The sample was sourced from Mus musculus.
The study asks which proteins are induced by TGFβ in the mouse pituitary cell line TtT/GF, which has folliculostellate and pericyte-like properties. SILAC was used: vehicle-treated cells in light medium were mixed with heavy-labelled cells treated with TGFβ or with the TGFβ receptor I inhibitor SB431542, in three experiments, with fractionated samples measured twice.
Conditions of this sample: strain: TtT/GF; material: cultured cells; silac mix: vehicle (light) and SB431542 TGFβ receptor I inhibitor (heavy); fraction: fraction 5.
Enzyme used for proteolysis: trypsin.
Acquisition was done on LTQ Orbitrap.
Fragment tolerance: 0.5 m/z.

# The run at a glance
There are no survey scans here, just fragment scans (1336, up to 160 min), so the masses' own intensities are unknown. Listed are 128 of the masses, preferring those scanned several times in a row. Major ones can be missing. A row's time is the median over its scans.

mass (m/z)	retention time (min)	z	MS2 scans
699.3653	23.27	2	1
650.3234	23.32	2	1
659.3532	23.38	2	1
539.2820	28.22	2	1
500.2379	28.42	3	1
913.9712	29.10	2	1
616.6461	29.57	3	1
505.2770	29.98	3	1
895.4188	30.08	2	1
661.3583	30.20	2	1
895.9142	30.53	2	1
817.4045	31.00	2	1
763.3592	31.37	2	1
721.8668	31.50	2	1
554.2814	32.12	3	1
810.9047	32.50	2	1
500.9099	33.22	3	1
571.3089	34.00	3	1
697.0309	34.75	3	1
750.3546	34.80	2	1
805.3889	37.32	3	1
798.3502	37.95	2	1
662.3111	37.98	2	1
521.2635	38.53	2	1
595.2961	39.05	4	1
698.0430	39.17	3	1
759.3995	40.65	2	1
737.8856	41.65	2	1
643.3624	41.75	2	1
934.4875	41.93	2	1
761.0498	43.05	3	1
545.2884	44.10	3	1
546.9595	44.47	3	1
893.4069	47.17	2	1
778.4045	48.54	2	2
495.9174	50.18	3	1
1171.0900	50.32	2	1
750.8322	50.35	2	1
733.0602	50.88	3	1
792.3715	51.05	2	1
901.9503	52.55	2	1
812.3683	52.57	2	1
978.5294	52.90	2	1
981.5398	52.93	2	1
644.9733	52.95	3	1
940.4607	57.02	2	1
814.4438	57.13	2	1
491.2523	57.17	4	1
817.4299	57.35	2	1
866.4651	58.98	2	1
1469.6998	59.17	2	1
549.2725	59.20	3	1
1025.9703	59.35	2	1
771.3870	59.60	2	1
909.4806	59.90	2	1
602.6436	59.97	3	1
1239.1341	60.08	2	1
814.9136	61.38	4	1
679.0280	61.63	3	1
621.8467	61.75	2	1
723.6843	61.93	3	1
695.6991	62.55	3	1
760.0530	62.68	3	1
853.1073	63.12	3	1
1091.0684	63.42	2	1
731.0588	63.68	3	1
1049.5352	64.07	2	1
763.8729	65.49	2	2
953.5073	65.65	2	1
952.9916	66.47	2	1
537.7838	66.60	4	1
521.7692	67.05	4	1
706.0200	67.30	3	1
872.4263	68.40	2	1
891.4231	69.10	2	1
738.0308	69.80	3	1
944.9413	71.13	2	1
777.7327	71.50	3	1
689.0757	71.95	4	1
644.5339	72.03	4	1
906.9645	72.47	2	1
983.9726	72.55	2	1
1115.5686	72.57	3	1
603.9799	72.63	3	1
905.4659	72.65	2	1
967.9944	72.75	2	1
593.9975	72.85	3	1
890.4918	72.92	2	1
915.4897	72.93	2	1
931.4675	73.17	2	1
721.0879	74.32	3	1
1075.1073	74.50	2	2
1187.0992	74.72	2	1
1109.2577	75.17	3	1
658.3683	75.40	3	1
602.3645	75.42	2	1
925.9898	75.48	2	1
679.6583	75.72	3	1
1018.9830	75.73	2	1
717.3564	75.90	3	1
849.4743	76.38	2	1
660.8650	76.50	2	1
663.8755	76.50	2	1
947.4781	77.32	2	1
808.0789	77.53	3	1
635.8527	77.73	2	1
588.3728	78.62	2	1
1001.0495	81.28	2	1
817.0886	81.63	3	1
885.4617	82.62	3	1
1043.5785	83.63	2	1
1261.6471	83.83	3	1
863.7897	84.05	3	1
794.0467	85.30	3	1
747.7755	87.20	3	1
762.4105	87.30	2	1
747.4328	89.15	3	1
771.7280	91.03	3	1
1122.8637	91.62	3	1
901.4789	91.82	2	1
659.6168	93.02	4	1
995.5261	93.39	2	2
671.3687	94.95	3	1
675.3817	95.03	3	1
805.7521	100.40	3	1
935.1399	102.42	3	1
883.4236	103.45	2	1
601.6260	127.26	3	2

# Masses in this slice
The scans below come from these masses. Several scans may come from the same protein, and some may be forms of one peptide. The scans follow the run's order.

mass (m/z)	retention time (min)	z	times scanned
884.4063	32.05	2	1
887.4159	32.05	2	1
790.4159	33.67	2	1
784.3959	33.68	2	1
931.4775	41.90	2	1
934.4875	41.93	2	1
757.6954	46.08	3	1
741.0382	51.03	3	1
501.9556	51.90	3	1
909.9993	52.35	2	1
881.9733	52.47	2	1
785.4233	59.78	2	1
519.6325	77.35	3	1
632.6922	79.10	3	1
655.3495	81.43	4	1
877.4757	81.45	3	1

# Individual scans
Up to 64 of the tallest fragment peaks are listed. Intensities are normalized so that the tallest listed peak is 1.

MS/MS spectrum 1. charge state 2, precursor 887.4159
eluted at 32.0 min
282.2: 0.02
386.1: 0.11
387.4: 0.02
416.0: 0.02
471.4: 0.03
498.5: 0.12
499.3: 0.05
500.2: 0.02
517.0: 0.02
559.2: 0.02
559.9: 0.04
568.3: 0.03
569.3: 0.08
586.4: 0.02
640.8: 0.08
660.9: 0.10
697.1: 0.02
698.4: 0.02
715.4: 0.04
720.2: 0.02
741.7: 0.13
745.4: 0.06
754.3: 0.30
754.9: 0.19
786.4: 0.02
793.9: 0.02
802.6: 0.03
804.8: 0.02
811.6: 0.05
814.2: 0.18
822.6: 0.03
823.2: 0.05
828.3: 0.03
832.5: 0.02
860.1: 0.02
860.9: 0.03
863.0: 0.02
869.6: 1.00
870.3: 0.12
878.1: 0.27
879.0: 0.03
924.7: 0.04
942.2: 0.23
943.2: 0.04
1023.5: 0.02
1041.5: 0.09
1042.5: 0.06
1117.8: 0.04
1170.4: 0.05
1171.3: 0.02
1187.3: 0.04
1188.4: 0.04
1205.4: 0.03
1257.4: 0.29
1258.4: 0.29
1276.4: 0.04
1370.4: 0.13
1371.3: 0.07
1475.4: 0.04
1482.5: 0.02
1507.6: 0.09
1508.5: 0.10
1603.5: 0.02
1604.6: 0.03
Top candidate: EHHLSEVQNMASEEK[Label:13C(6)]
Match confidence: firm
Could also be: nothing close
From: Isocitrate dehydrogenase [NAD] subunit, mitochondrial (Idh3b, Q91VA7)
Fragment assignments:
mz,ion
754.3,y13^2
1258.4,b11-18
1257.4,y11
878.1,precursor-18^2
942.2,y8
814.2,y7 or b7-18
1370.4,y12
386.1,b3-18
1041.5,y9
1507.6,y13
569.3,y5
1371.3,y12 M+1
1042.5,y9 M+1
1170.4,y10
1187.3,b10-18
1475.4,b13-17
715.4,b6-18
1276.4,b11
943.2,y8 M+1
1604.6,b14-17
1205.4,b10
1171.3,y10 M+1
517.0,b4
1603.5,b14-18
1023.5,y9-18

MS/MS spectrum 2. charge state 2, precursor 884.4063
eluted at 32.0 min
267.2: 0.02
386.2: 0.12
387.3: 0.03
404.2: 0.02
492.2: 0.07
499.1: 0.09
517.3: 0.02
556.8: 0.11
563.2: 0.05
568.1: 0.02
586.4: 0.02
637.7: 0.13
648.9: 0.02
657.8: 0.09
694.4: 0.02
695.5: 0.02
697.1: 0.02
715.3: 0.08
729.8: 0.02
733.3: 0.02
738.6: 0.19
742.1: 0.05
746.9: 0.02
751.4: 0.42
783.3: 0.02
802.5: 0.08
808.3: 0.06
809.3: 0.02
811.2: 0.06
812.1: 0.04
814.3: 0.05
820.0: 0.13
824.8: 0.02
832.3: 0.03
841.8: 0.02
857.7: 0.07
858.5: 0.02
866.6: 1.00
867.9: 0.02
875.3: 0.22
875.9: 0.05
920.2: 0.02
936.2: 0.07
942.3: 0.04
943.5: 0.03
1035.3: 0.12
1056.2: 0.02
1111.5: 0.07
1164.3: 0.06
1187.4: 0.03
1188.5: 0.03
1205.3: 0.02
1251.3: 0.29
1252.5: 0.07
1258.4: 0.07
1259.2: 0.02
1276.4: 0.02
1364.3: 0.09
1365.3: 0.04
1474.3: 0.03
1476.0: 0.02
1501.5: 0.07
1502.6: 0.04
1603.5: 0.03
Against scan 1, this peptide measures about 6.02 Da lighter. Shared peaks include that scan's b10 and b11. Shifted by that mass: scan 1's y5 to 563.2, y8 to 936.2, y9 to 1035.3, y10 to 1164.3, y11 to 1251.3.
Top candidate: EHHLSEVQNMASEEK
Match confidence: firm
Could also be: nothing close
From: Isocitrate dehydrogenase [NAD] subunit, mitochondrial (Idh3b, Q91VA7)
Fragment assignments:
mz,ion
751.4,y13^2
1251.3,y11
875.3,precursor-18^2
820.0,y14^2
1035.3,y9
499.1,b4-18
1364.3,y12
715.3,b6-18
936.2,y8
1501.5,y13
492.2,y4
1258.4,b11-18
1252.5,y11 M+1
1164.3,y10
563.2,y5
814.3,b7-18
1365.3,y12 M+1
1502.6,y13 M+1
942.3,b8-18
832.3,b7
1474.3,b13-18
1187.4,b10-18
1603.5,b14-18
943.5,b8-18 M+1
1056.2,b9-18
1276.4,b11
1205.3,b10

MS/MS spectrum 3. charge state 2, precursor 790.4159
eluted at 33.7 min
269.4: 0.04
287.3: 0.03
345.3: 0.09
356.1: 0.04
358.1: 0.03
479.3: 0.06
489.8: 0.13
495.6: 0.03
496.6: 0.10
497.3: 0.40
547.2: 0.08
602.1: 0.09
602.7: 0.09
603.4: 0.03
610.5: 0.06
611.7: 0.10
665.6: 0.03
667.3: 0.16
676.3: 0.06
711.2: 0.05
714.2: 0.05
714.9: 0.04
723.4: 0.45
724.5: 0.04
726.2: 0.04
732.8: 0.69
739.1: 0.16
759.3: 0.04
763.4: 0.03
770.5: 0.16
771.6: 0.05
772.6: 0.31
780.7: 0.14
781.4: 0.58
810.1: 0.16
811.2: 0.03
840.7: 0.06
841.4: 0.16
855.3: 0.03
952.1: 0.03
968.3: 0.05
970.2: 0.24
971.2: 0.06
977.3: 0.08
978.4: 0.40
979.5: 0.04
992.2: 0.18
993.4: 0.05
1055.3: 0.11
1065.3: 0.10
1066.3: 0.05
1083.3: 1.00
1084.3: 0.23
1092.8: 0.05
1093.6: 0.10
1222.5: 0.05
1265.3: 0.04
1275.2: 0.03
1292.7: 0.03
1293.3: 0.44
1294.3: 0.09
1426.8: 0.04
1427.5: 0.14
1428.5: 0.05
Top candidate: DLEEDHAC[Carbamidomethyl]IPIK[Label:13C(6)]K[Label:13C(6)]
Match confidence: firm
Could also be: nothing close
From: Elongation factor 2 (Eef2, P58252)
Fragment assignments:
mz,ion
1083.3,b9
732.8,y12^2
781.4,precursor-18^2
1293.3,b11
497.3,y4
978.4,y8
970.2,b8
1084.3,b9 M+1
810.1,b7
739.1,b6
667.3,y11-18^2
770.5,y6
841.4,y7
1427.5,b12
489.8,y8^2
1055.3,a9
1093.6,y9
611.7,y10^2
1065.3,b9-18
602.1,b5
602.7,y10-18^2
1294.3,b11 M+1
547.2,y9^2
479.3,y4-18
971.2,b8 M+1
676.3,y11^2
1066.3,b9-18 M+1
711.2,a6
1222.5,y10
1428.5,b12 M+1
771.6,y6 M+1
979.5,y8 M+1
358.1,b3
811.2,b7 M+1
952.1,b8-18

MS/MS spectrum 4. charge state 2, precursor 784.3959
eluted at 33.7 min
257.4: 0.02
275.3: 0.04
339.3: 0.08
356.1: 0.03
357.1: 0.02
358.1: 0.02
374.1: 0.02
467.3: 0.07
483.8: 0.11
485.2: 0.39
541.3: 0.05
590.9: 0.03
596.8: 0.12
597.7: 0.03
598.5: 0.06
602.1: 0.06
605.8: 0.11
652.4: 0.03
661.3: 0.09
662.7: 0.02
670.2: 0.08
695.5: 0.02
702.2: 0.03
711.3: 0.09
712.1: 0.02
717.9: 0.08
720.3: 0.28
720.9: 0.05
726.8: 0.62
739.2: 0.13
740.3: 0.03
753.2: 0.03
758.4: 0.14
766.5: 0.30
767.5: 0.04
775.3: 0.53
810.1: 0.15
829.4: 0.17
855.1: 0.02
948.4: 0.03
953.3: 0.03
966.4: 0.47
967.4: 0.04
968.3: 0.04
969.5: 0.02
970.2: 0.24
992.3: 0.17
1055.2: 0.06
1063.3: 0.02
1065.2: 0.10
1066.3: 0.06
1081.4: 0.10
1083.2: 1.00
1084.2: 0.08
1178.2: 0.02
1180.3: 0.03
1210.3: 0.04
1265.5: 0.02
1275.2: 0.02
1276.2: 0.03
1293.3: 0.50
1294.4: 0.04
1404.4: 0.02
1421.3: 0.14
Relative to scan 3, the neutral mass is about 12.04 Da lighter. Recurring here: that scan's b5, b6, b7, b8, b9 and b11. Shifted by that mass, divided by the ion's charge: scan 3's y4 to 485.2, y6 to 758.4, y7 to 829.4, y8 to 966.4, y8^2 to 483.8.
Top candidate: DLEEDHAC[Carbamidomethyl]IPIKK
Match confidence: firm
Could also be: nothing close
From: Elongation factor 2 (Eef2, P58252)
Fragment assignments:
mz,ion
1083.2,b9
726.8,y12^2
775.3,precursor-18^2
1293.3,b11
966.4,y8
485.2,y4
970.2,b8
829.4,y7
810.1,b7
1421.3,b12
758.4,y6
739.2,b6
596.8,y10-18^2
605.8,y10^2
483.8,y8^2
1065.2,b9-18
1081.4,y9
661.3,y11-18^2
711.3,b12^2
717.9,y12-18^2
670.2,y11^2
1084.2,b9 M+1
1055.2,a9
598.5,y5
602.1,b5
1066.3,b9-18 M+1
541.3,y9^2
1294.4,b11 M+1
1210.3,y10
967.4,y8 M+1
275.3,y2
1180.3,b10
948.4,y8-18
1275.2,b11-18
1404.4,b12-17
1063.3,y9-18

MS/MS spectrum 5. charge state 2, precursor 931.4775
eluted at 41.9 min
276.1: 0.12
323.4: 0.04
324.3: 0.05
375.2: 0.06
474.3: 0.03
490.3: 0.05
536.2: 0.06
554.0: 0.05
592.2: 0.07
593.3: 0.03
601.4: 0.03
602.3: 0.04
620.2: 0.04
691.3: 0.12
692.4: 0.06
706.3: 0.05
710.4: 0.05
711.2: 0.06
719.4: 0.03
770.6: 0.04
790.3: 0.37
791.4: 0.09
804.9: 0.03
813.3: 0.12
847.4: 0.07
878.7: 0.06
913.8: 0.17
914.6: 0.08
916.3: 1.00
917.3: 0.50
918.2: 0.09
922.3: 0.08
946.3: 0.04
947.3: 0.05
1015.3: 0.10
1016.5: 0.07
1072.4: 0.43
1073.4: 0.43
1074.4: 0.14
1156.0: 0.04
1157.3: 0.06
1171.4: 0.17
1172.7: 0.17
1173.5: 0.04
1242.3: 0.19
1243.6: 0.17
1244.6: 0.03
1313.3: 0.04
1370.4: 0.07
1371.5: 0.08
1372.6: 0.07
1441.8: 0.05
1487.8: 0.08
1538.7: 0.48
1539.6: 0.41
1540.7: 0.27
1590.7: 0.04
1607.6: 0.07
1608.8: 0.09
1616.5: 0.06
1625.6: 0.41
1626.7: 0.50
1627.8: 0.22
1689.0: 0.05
Top candidate: HVSPAGAAVGVPLSEDEAR
Match confidence: firm
Could also be: nothing close
From: Bifunctional purine biosynthesis protein ATIC (Atic, Q9CWJ9)
Fragment assignments:
mz,ion
916.3,y8
1626.7,y17 M+1
917.3,y8 M+1
1538.7,y16
1072.4,y10
1539.6,y16 M+1
1625.6,y17
790.3,b9
1242.3,y12
1171.4,y11
813.3,y17^2
691.3,b8
1015.3,y9
791.4,b9 M+1
1608.8,y17-17
922.3,precursor-18^2
1487.8,b16
1371.5,y14 M+1
1370.4,y14
1016.5,y9 M+1
847.4,b10
1607.6,y17-18
592.2,a7
692.4,b8 M+1
375.2,y3
1616.5,b17
706.3,y6
1441.8,y15
490.3,y4
620.2,b7
946.3,b11

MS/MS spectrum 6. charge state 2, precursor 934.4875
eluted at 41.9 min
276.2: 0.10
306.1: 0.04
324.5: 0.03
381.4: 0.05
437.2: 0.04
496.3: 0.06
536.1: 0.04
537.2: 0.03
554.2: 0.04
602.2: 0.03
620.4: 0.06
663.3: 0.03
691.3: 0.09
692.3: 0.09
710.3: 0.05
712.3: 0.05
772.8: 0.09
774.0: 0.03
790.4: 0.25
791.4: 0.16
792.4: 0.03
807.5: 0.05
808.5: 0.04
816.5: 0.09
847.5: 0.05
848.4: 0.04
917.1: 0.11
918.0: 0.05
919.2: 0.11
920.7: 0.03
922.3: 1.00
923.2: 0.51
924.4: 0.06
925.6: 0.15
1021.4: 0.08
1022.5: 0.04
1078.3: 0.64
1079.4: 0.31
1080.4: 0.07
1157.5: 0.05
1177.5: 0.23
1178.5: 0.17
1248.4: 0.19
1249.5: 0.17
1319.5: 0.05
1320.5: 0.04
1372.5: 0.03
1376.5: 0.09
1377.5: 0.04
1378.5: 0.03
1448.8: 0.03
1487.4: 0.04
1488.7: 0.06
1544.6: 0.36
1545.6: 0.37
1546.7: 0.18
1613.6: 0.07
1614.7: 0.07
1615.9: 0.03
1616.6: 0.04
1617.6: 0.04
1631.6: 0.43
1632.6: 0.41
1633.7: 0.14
Compared with scan 5, this peptide measures about 6.02 Da heavier. Recurring here: that scan's b7, b8, b9, b10, b16 and b17. Shifted by that mass: that scan's y4 to 496.3, y6 to 712.3, y8 to 922.3, y9 to 1021.4, y10 to 1078.3.
Top candidate: HVSPAGAAVGVPLSEDEAR[Label:13C(6)]
Match confidence: firm
Could also be: nothing close
From: Bifunctional purine biosynthesis protein ATIC (Atic, Q9CWJ9)
Fragment assignments:
mz,ion
922.3,y8
1078.3,y10
923.2,y8 M+1
1631.6,y17
1632.6,y17 M+1
1545.6,y16 M+1
1544.6,y16
1079.4,y10 M+1
790.4,b9
1177.5,y11
1248.4,y12
1178.5,y11 M+1
1249.5,y12 M+1
791.4,b9 M+1
925.6,precursor-18^2
816.5,y17^2
1376.5,y14
691.3,b8
772.8,y16^2
1021.4,y9
1613.6,y17-18
620.4,b7
496.3,y4
712.3,y6
1319.5,y13
847.5,b10
1487.4,b16
1617.6,b17 M+1
1320.5,y13 M+1
1022.5,y9 M+1
1377.5,y14 M+1
1616.6,b17
306.1,b3-18
602.2,b7-18
663.3,a8
1372.5,b15

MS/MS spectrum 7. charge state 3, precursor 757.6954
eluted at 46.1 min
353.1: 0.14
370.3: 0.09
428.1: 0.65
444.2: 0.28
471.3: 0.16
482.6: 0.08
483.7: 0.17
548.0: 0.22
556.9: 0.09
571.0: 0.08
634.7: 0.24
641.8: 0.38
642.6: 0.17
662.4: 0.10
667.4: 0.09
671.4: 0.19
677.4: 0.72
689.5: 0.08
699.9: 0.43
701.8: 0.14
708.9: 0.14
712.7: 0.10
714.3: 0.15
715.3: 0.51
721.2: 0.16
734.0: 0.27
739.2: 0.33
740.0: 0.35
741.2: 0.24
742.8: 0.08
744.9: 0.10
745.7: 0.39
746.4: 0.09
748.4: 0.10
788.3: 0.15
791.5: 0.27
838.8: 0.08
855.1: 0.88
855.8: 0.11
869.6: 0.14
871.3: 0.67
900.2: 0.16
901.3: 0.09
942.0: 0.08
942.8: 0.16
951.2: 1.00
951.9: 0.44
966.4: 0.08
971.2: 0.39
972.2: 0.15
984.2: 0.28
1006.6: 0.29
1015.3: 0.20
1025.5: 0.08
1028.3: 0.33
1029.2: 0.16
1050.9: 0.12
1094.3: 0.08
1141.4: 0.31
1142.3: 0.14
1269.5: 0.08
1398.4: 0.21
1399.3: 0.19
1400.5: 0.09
Top candidate: QLQC[Carbamidomethyl]C[Carbamidomethyl]DLAGLQEPGEQPGHK[Label:13C(6)]
Match confidence: firm
Could also be: nothing close
From: tRNA (guanine-N(7)-)-methyltransferase non-catalytic subunit WDR4 (Wdr4, Q9EP82)
Fragment assignments:
mz,ion
951.2,y17^2
855.1,y8
677.4,y13^2 or y18^3
871.3,y16^2
428.1,y12^3 or y8^2
715.3,y19^3
699.9,b12-18^2
971.2,b8-18
641.8,y12^2
1028.3,b9-18
984.2,y9
444.2,y4
734.0,y14^2
791.5,y15^2
634.7,y17^3
1398.4,b12-18
1015.3,y18^2
1399.3,b12-18 M+1
900.2,b7-18
1029.2,b9-18 M+1
972.2,b8-18 M+1
708.9,b12^2
1050.9,b19-18^2
556.9,y10^2
901.3,b7-18 M+1
571.0,b10-18^2
1269.5,b11-18

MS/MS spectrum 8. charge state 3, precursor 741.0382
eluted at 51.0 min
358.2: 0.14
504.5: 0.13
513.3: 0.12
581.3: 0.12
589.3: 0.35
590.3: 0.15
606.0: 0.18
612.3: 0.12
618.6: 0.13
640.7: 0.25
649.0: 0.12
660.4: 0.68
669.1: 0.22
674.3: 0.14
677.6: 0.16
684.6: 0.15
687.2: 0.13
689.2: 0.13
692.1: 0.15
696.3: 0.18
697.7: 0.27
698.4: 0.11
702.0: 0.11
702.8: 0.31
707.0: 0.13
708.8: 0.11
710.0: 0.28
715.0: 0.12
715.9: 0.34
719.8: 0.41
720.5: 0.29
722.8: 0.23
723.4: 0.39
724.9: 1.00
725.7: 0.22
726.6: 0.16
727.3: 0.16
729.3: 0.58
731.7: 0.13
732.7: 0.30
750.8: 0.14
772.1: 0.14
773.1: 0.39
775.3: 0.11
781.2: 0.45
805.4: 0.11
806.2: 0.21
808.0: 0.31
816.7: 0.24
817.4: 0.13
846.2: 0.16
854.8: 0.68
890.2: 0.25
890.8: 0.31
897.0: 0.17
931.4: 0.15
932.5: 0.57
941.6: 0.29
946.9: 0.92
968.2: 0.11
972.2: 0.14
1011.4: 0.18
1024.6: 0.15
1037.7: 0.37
Top candidate: GATVLAVDEEGHTPALAC[Carbamidomethyl]APNK
Match confidence: firm
Could also be: nothing close
From: Serine/threonine-protein phosphatase 6 regulatory ankyrin repeat subunit C (Ankrd52, Q8BTI7)
Fragment assignments:
mz,ion
724.9,b15^2
946.9,y18^2
660.4,y6
854.8,y16^2
932.5,b19^2
781.2,b16^2
589.3,y5
890.8,y17^2
941.6,y9
897.0,b18^2
727.3,b8
590.3,y5 M+1
1024.6,y10-18 or b11-18
358.2,y3
612.3,b7
513.3,b6
805.4,y15^2

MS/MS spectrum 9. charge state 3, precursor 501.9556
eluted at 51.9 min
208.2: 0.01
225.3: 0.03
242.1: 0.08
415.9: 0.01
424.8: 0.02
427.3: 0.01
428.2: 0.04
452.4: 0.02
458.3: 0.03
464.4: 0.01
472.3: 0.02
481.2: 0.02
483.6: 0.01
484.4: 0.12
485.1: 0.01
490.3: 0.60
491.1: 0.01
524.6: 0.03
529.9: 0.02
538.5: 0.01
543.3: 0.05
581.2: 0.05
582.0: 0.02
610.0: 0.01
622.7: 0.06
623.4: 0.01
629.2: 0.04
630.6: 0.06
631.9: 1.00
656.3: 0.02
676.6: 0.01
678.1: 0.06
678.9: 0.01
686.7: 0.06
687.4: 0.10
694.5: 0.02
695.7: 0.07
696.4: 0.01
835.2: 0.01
Top candidate: LQTLK[Label:13C(6)]EELDFQK[Label:13C(6)]
Match confidence: firm
Could also be: nothing close
From: Prelamin-A/C (Lmna, P48678)
Fragment assignments:
mz,ion
631.9,y10^2
242.1,b2
695.7,y11^2
581.2,y9^2
543.3,y4
428.2,y3
524.6,y8^2
656.3,y5

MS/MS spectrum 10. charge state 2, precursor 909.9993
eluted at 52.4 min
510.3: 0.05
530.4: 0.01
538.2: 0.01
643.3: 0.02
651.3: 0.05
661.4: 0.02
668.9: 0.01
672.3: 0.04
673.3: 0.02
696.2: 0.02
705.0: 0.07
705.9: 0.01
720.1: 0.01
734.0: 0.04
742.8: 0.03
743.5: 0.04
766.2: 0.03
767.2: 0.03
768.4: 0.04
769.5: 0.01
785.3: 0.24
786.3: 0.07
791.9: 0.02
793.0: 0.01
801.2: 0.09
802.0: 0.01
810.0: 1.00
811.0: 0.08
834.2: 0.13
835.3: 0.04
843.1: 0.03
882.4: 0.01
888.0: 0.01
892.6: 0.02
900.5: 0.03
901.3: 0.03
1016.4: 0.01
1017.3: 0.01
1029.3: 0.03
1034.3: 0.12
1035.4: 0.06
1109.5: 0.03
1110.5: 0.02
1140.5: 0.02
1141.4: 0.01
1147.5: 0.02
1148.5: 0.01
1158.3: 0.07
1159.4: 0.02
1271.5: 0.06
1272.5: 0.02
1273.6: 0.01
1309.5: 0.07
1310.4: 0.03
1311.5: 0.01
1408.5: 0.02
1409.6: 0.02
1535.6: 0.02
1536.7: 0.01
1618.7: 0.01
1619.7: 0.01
Top candidate: TVPLHLEEDIR[Label:13C(6)]PEMK[Label:13C(6)]
Match confidence: firm
Could also be: nothing close
From: Acyl-CoA desaturase 1 (Scd1, P13516)
Fragment assignments:
mz,ion
810.0,y13^2
785.3,y6
834.2,b14^2
1034.3,b9
801.2,y13-18^2 or y13-17^2
1158.3,y9
1309.5,b11
786.3,y6 M+1
705.0,y11^2
1035.4,b9 M+1
1271.5,y10
510.3,y4
672.3,y5
1310.4,b11 M+1
1029.3,y8
900.5,y7
767.2,y6-18
1409.6,y11 M+1
1408.5,y11
1159.4,y9 M+1
1272.5,y10 M+1
1140.5,y9-18
1147.5,b10
643.3,b6-18
673.3,y5 M+1
661.4,b6
1535.6,b13
1148.5,b10 M+1
1536.7,b13 M+1

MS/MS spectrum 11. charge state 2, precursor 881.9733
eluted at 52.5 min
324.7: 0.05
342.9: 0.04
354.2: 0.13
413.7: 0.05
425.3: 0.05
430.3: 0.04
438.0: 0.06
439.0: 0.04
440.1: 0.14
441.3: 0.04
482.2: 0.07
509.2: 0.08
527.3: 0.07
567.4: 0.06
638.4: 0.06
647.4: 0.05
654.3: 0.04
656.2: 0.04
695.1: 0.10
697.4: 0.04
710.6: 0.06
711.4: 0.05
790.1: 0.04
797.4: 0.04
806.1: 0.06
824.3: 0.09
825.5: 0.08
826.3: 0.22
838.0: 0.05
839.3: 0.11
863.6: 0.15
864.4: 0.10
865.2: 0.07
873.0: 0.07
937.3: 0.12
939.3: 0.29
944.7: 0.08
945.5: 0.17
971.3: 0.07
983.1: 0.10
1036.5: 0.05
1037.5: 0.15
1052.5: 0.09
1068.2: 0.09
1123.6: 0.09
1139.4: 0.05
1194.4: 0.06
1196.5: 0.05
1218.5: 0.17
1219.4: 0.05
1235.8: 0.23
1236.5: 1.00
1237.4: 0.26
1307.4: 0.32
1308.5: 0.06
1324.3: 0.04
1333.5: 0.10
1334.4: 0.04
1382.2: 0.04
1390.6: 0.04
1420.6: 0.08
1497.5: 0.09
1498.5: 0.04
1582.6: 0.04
Top candidate: LASALAPSIYEHEDIK[Label:13C(6)]
Match confidence: firm
Could also be: nothing close
From: DNA replication licensing factor MCM4 (Mcm4, P49717)
Fragment assignments:
mz,ion
1236.5,y10
1307.4,y11
939.3,y7
1237.4,y10 M+1
1218.5,y10-18
1052.5,y8
824.3,b9
1497.5,b14
1420.6,y12
509.2,b6-18
527.3,b6
873.0,precursor-18^2
438.0,b5-18
1308.5,y11 M+1
1139.4,y9
1582.6,a15
342.9,b4
1498.5,b14 M+1
654.3,y11^2

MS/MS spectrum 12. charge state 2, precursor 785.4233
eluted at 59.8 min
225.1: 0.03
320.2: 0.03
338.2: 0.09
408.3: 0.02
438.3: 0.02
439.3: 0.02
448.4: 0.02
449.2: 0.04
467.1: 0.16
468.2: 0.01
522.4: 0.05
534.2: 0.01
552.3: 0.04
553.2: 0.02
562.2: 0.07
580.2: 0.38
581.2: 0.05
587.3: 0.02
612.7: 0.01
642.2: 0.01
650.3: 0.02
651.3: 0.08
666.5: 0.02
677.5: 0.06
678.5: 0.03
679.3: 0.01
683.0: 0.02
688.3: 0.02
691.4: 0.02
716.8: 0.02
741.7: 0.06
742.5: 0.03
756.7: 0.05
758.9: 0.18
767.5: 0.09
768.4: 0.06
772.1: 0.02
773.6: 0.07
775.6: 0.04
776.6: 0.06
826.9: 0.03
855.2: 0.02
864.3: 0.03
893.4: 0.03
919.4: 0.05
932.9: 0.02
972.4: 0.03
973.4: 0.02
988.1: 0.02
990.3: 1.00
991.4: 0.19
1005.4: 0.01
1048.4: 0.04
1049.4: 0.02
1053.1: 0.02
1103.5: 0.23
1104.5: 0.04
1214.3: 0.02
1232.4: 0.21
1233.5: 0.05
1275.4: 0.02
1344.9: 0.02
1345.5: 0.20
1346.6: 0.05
Top candidate: SHLELPLEENLNR[Label:13C(6)]
Match confidence: firm
Could also be: nothing close
From: Coiled-coil domain-containing protein 124 (Ccdc124, Q9D8X2)
Fragment assignments:
mz,ion
990.3,y8
580.2,b5
1103.5,y9
1232.4,y10
1345.5,y11
991.4,y8 M+1
467.1,b4
338.2,b3
651.3,y5
562.2,b5-18
522.4,y4
1346.6,y11 M+1
1233.5,y10 M+1
581.2,b5 M+1
919.4,b8
1048.4,b9
449.2,b4-18
1104.5,y9 M+1
225.1,b2
320.2,b3-18
893.4,y7
972.4,y8-18
1275.4,b11
408.3,y3
1049.4,b9 M+1
468.2,b4 M+1

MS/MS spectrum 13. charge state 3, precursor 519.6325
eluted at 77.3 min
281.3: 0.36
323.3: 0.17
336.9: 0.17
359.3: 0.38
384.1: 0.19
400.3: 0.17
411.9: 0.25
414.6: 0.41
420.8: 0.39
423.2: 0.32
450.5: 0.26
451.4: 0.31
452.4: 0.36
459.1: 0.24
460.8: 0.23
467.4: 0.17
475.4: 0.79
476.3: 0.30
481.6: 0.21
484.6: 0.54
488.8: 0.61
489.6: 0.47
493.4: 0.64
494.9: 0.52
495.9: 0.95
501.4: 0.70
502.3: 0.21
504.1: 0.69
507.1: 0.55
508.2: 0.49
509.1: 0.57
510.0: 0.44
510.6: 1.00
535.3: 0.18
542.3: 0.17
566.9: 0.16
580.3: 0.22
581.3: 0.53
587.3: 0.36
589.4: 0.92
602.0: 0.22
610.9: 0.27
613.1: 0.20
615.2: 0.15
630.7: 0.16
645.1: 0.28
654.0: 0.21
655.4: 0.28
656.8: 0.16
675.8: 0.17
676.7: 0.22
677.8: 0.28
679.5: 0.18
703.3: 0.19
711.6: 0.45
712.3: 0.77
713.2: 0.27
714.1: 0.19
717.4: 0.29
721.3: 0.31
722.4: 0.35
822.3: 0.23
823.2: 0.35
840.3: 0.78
Top candidate: IK[Label:13C(6)]DLLQQMEEGLK[Label:13C(6)]
Match confidence: firm
Could also be: nothing close
From: LanC-like protein 2 (Lancl2, Q9JJK2)
Fragment assignments:
mz,ion
589.4,b5
840.3,y7
712.3,y6
488.8,b8^2
484.6,y8^2
581.3,y5
420.8,y7^2
359.3,b6^2
452.4,y4
722.4,y12^2
423.2,b7^2
717.4,b6
655.4,y11^2
713.2,y6 M+1
703.3,b12^2
323.3,y3

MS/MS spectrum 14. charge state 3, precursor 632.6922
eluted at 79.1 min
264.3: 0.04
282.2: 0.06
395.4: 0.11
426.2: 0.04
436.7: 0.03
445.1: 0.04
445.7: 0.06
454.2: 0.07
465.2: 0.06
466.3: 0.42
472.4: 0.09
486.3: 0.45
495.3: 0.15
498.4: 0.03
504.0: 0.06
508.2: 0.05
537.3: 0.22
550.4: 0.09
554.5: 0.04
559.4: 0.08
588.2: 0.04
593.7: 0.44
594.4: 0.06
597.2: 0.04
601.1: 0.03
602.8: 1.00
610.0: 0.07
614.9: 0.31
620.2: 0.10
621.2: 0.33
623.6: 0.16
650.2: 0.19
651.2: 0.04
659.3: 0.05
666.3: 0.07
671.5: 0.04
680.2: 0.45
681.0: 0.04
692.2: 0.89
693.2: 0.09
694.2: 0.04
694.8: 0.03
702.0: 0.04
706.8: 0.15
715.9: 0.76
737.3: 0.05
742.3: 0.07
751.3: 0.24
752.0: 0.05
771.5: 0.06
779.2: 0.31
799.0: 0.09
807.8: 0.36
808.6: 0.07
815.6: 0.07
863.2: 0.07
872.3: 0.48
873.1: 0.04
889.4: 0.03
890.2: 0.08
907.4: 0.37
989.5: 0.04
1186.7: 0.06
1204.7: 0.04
Top candidate: GHVDVLAPTVQELAALEK[Label:13C(6)]
Match confidence: firm
Could also be: nothing close
From: ATP-dependent RNA helicase DDX1 (Ddx1, Q91VR5)
Fragment assignments:
mz,ion
602.8,y11^2
692.2,b7
715.9,b14^2
872.3,b17^2
680.2,b13^2
486.3,b10-18^2
466.3,y4
907.4,y8
807.8,b16^2
621.2,b6
779.2,y7
614.9,b12-18^2
751.3,b15^2
537.3,y5
650.2,y6
623.6,b12^2
495.3,b10^2
706.8,b14-18^2
395.4,b8^2 or y3
550.4,b11-18^2
799.0,b16-18^2
693.2,b7 M+1
559.4,b11^2
454.2,y8^2
445.7,b9^2
504.0,y9^2
282.2,y2
508.2,b5
989.5,b10
1204.7,y11
651.2,y6 M+1
554.5,y10^2
889.4,y8-18
694.8,y13^2

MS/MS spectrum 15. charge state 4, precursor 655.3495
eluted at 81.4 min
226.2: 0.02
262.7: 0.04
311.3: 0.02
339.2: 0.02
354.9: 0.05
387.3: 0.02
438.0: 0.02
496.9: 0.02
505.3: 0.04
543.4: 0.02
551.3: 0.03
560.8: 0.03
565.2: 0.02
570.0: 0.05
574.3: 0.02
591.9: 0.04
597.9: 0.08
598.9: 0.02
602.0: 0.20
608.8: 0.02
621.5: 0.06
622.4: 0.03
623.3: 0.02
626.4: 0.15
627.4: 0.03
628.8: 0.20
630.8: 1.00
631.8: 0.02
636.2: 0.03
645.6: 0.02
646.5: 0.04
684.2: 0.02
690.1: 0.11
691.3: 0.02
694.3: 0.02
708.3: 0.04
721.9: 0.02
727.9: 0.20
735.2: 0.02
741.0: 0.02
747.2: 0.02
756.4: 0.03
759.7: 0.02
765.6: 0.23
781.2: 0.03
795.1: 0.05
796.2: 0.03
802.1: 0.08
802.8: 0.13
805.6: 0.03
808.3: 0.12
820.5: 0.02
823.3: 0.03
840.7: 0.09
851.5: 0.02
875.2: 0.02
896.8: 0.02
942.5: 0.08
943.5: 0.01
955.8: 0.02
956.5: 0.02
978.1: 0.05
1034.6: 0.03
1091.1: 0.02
Top candidate: VPQLLIAPFKEEDEWDSPHIVR
Match confidence: firm
Could also be: nothing close
From: Prolyl 4-hydroxylase subunit alpha-2 (P4ha2, Q60716)
Fragment assignments:
mz,ion
765.6,y19^3
727.9,y18^3
628.8,y15^3
808.3,y20^3
690.1,y17^3
840.7,y21^3
942.5,y15^2
621.5,y5
570.0,y9^2
354.9,y6^2
978.1,y16^2
708.3,y6
505.3,y8^2
262.7,y4^2
622.4,y5 M+1
756.4,y12^2
823.3,y7
1034.6,y17^2
551.3,b5
387.3,y3
1091.1,y18^2

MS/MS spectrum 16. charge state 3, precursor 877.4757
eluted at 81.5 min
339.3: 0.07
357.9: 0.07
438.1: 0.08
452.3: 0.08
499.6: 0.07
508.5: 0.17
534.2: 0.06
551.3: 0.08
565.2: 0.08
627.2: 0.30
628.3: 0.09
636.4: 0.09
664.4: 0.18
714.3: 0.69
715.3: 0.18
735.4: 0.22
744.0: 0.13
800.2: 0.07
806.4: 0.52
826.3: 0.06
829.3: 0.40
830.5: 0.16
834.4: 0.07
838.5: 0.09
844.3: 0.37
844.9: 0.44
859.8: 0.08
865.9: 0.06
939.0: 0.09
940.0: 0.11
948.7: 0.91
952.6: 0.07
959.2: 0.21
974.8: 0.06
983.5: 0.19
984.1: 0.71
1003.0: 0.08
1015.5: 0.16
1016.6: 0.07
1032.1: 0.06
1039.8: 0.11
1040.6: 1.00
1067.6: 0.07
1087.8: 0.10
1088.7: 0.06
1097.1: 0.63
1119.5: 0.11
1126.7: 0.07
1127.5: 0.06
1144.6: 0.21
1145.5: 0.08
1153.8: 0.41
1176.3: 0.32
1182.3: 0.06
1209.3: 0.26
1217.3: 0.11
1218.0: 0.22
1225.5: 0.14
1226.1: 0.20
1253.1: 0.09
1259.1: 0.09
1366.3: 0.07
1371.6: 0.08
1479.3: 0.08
Against scan 15, this peptide measures about 12.04 Da heavier. Recurring here: that scan's b5. Moved by the same mass, divided by the ion's charge: scan 15's y15^2 to 948.7, y16^2 to 984.1, y17^2 to 1040.6, y18^2 to 1097.1.
Top candidate: VPQLLIAPFK[Label:13C(6)]EEDEWDSPHIVR[Label:13C(6)]
Match confidence: firm
Could also be: nothing close
From: Prolyl 4-hydroxylase subunit alpha-2 (P4ha2, Q60716)
Fragment assignments:
mz,ion
1040.6,y17^2
948.7,y15^2
984.1,y16^2
714.3,y6
1097.1,y18^2
1153.8,y19^2
829.3,y7
1176.3,b20^2
627.2,y5
1218.0,y20^2
735.4,b7
1144.6,y9
959.2,b16^2
1226.1,b21^2
715.3,y6 M+1
664.4,b6
508.5,y8^2
830.5,y7 M+1
1015.5,y8
744.0,b13^2
1119.5,b19^2
628.3,y5 M+1
636.4,a6
1145.5,y9 M+1
438.1,b4
551.3,b5
1016.6,y8 M+1
826.3,y13^2
534.2,b5-17
974.8,y16-18^2

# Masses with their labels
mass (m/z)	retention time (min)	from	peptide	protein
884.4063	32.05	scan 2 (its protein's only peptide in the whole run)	EHHLSEVQNMASEEK	Idh3b (rests on one peptide)
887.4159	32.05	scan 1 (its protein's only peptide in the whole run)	EHHLSEVQNMASEEK[Label:13C(6)]	Idh3b (rests on one peptide)
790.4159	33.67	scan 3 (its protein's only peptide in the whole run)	DLEEDHAC[Carbamidomethyl]IPIK[Label:13C(6)]K[Label:13C(6)]	Eef2 (rests on one peptide)
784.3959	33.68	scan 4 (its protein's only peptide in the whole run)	DLEEDHAC[Carbamidomethyl]IPIKK	Eef2 (rests on one peptide)
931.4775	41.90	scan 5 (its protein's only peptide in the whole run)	HVSPAGAAVGVPLSEDEAR	Atic (rests on one peptide)
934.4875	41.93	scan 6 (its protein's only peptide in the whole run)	HVSPAGAAVGVPLSEDEAR[Label:13C(6)]	Atic (rests on one peptide)
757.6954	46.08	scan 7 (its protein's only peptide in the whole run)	QLQC[Carbamidomethyl]C[Carbamidomethyl]DLAGLQEPGEQPGHK[Label:13C(6)]	Wdr4 (rests on one peptide)
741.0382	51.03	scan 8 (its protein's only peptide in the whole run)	GATVLAVDEEGHTPALAC[Carbamidomethyl]APNK	Ankrd52 (rests on one peptide)
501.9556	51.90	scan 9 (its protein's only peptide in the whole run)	LQTLK[Label:13C(6)]EELDFQK[Label:13C(6)]	Lmna (rests on one peptide)
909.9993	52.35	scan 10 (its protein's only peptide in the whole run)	TVPLHLEEDIR[Label:13C(6)]PEMK[Label:13C(6)]	Scd1 (rests on one peptide)
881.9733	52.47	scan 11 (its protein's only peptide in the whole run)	LASALAPSIYEHEDIK[Label:13C(6)]	Mcm4 (rests on one peptide)
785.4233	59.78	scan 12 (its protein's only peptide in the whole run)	SHLELPLEENLNR[Label:13C(6)]	Ccdc124 (rests on one peptide)
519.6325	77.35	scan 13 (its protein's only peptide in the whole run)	IK[Label:13C(6)]DLLQQMEEGLK[Label:13C(6)]	Lancl2 (rests on one peptide)
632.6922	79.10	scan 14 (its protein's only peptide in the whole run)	GHVDVLAPTVQELAALEK[Label:13C(6)]	Ddx1 (rests on one peptide)
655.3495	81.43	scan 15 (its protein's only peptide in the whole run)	VPQLLIAPFKEEDEWDSPHIVR	P4ha2 (rests on one peptide)
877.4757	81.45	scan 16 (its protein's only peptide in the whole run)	VPQLLIAPFK[Label:13C(6)]EEDEWDSPHIVR[Label:13C(6)]	P4ha2 (rests on one peptide)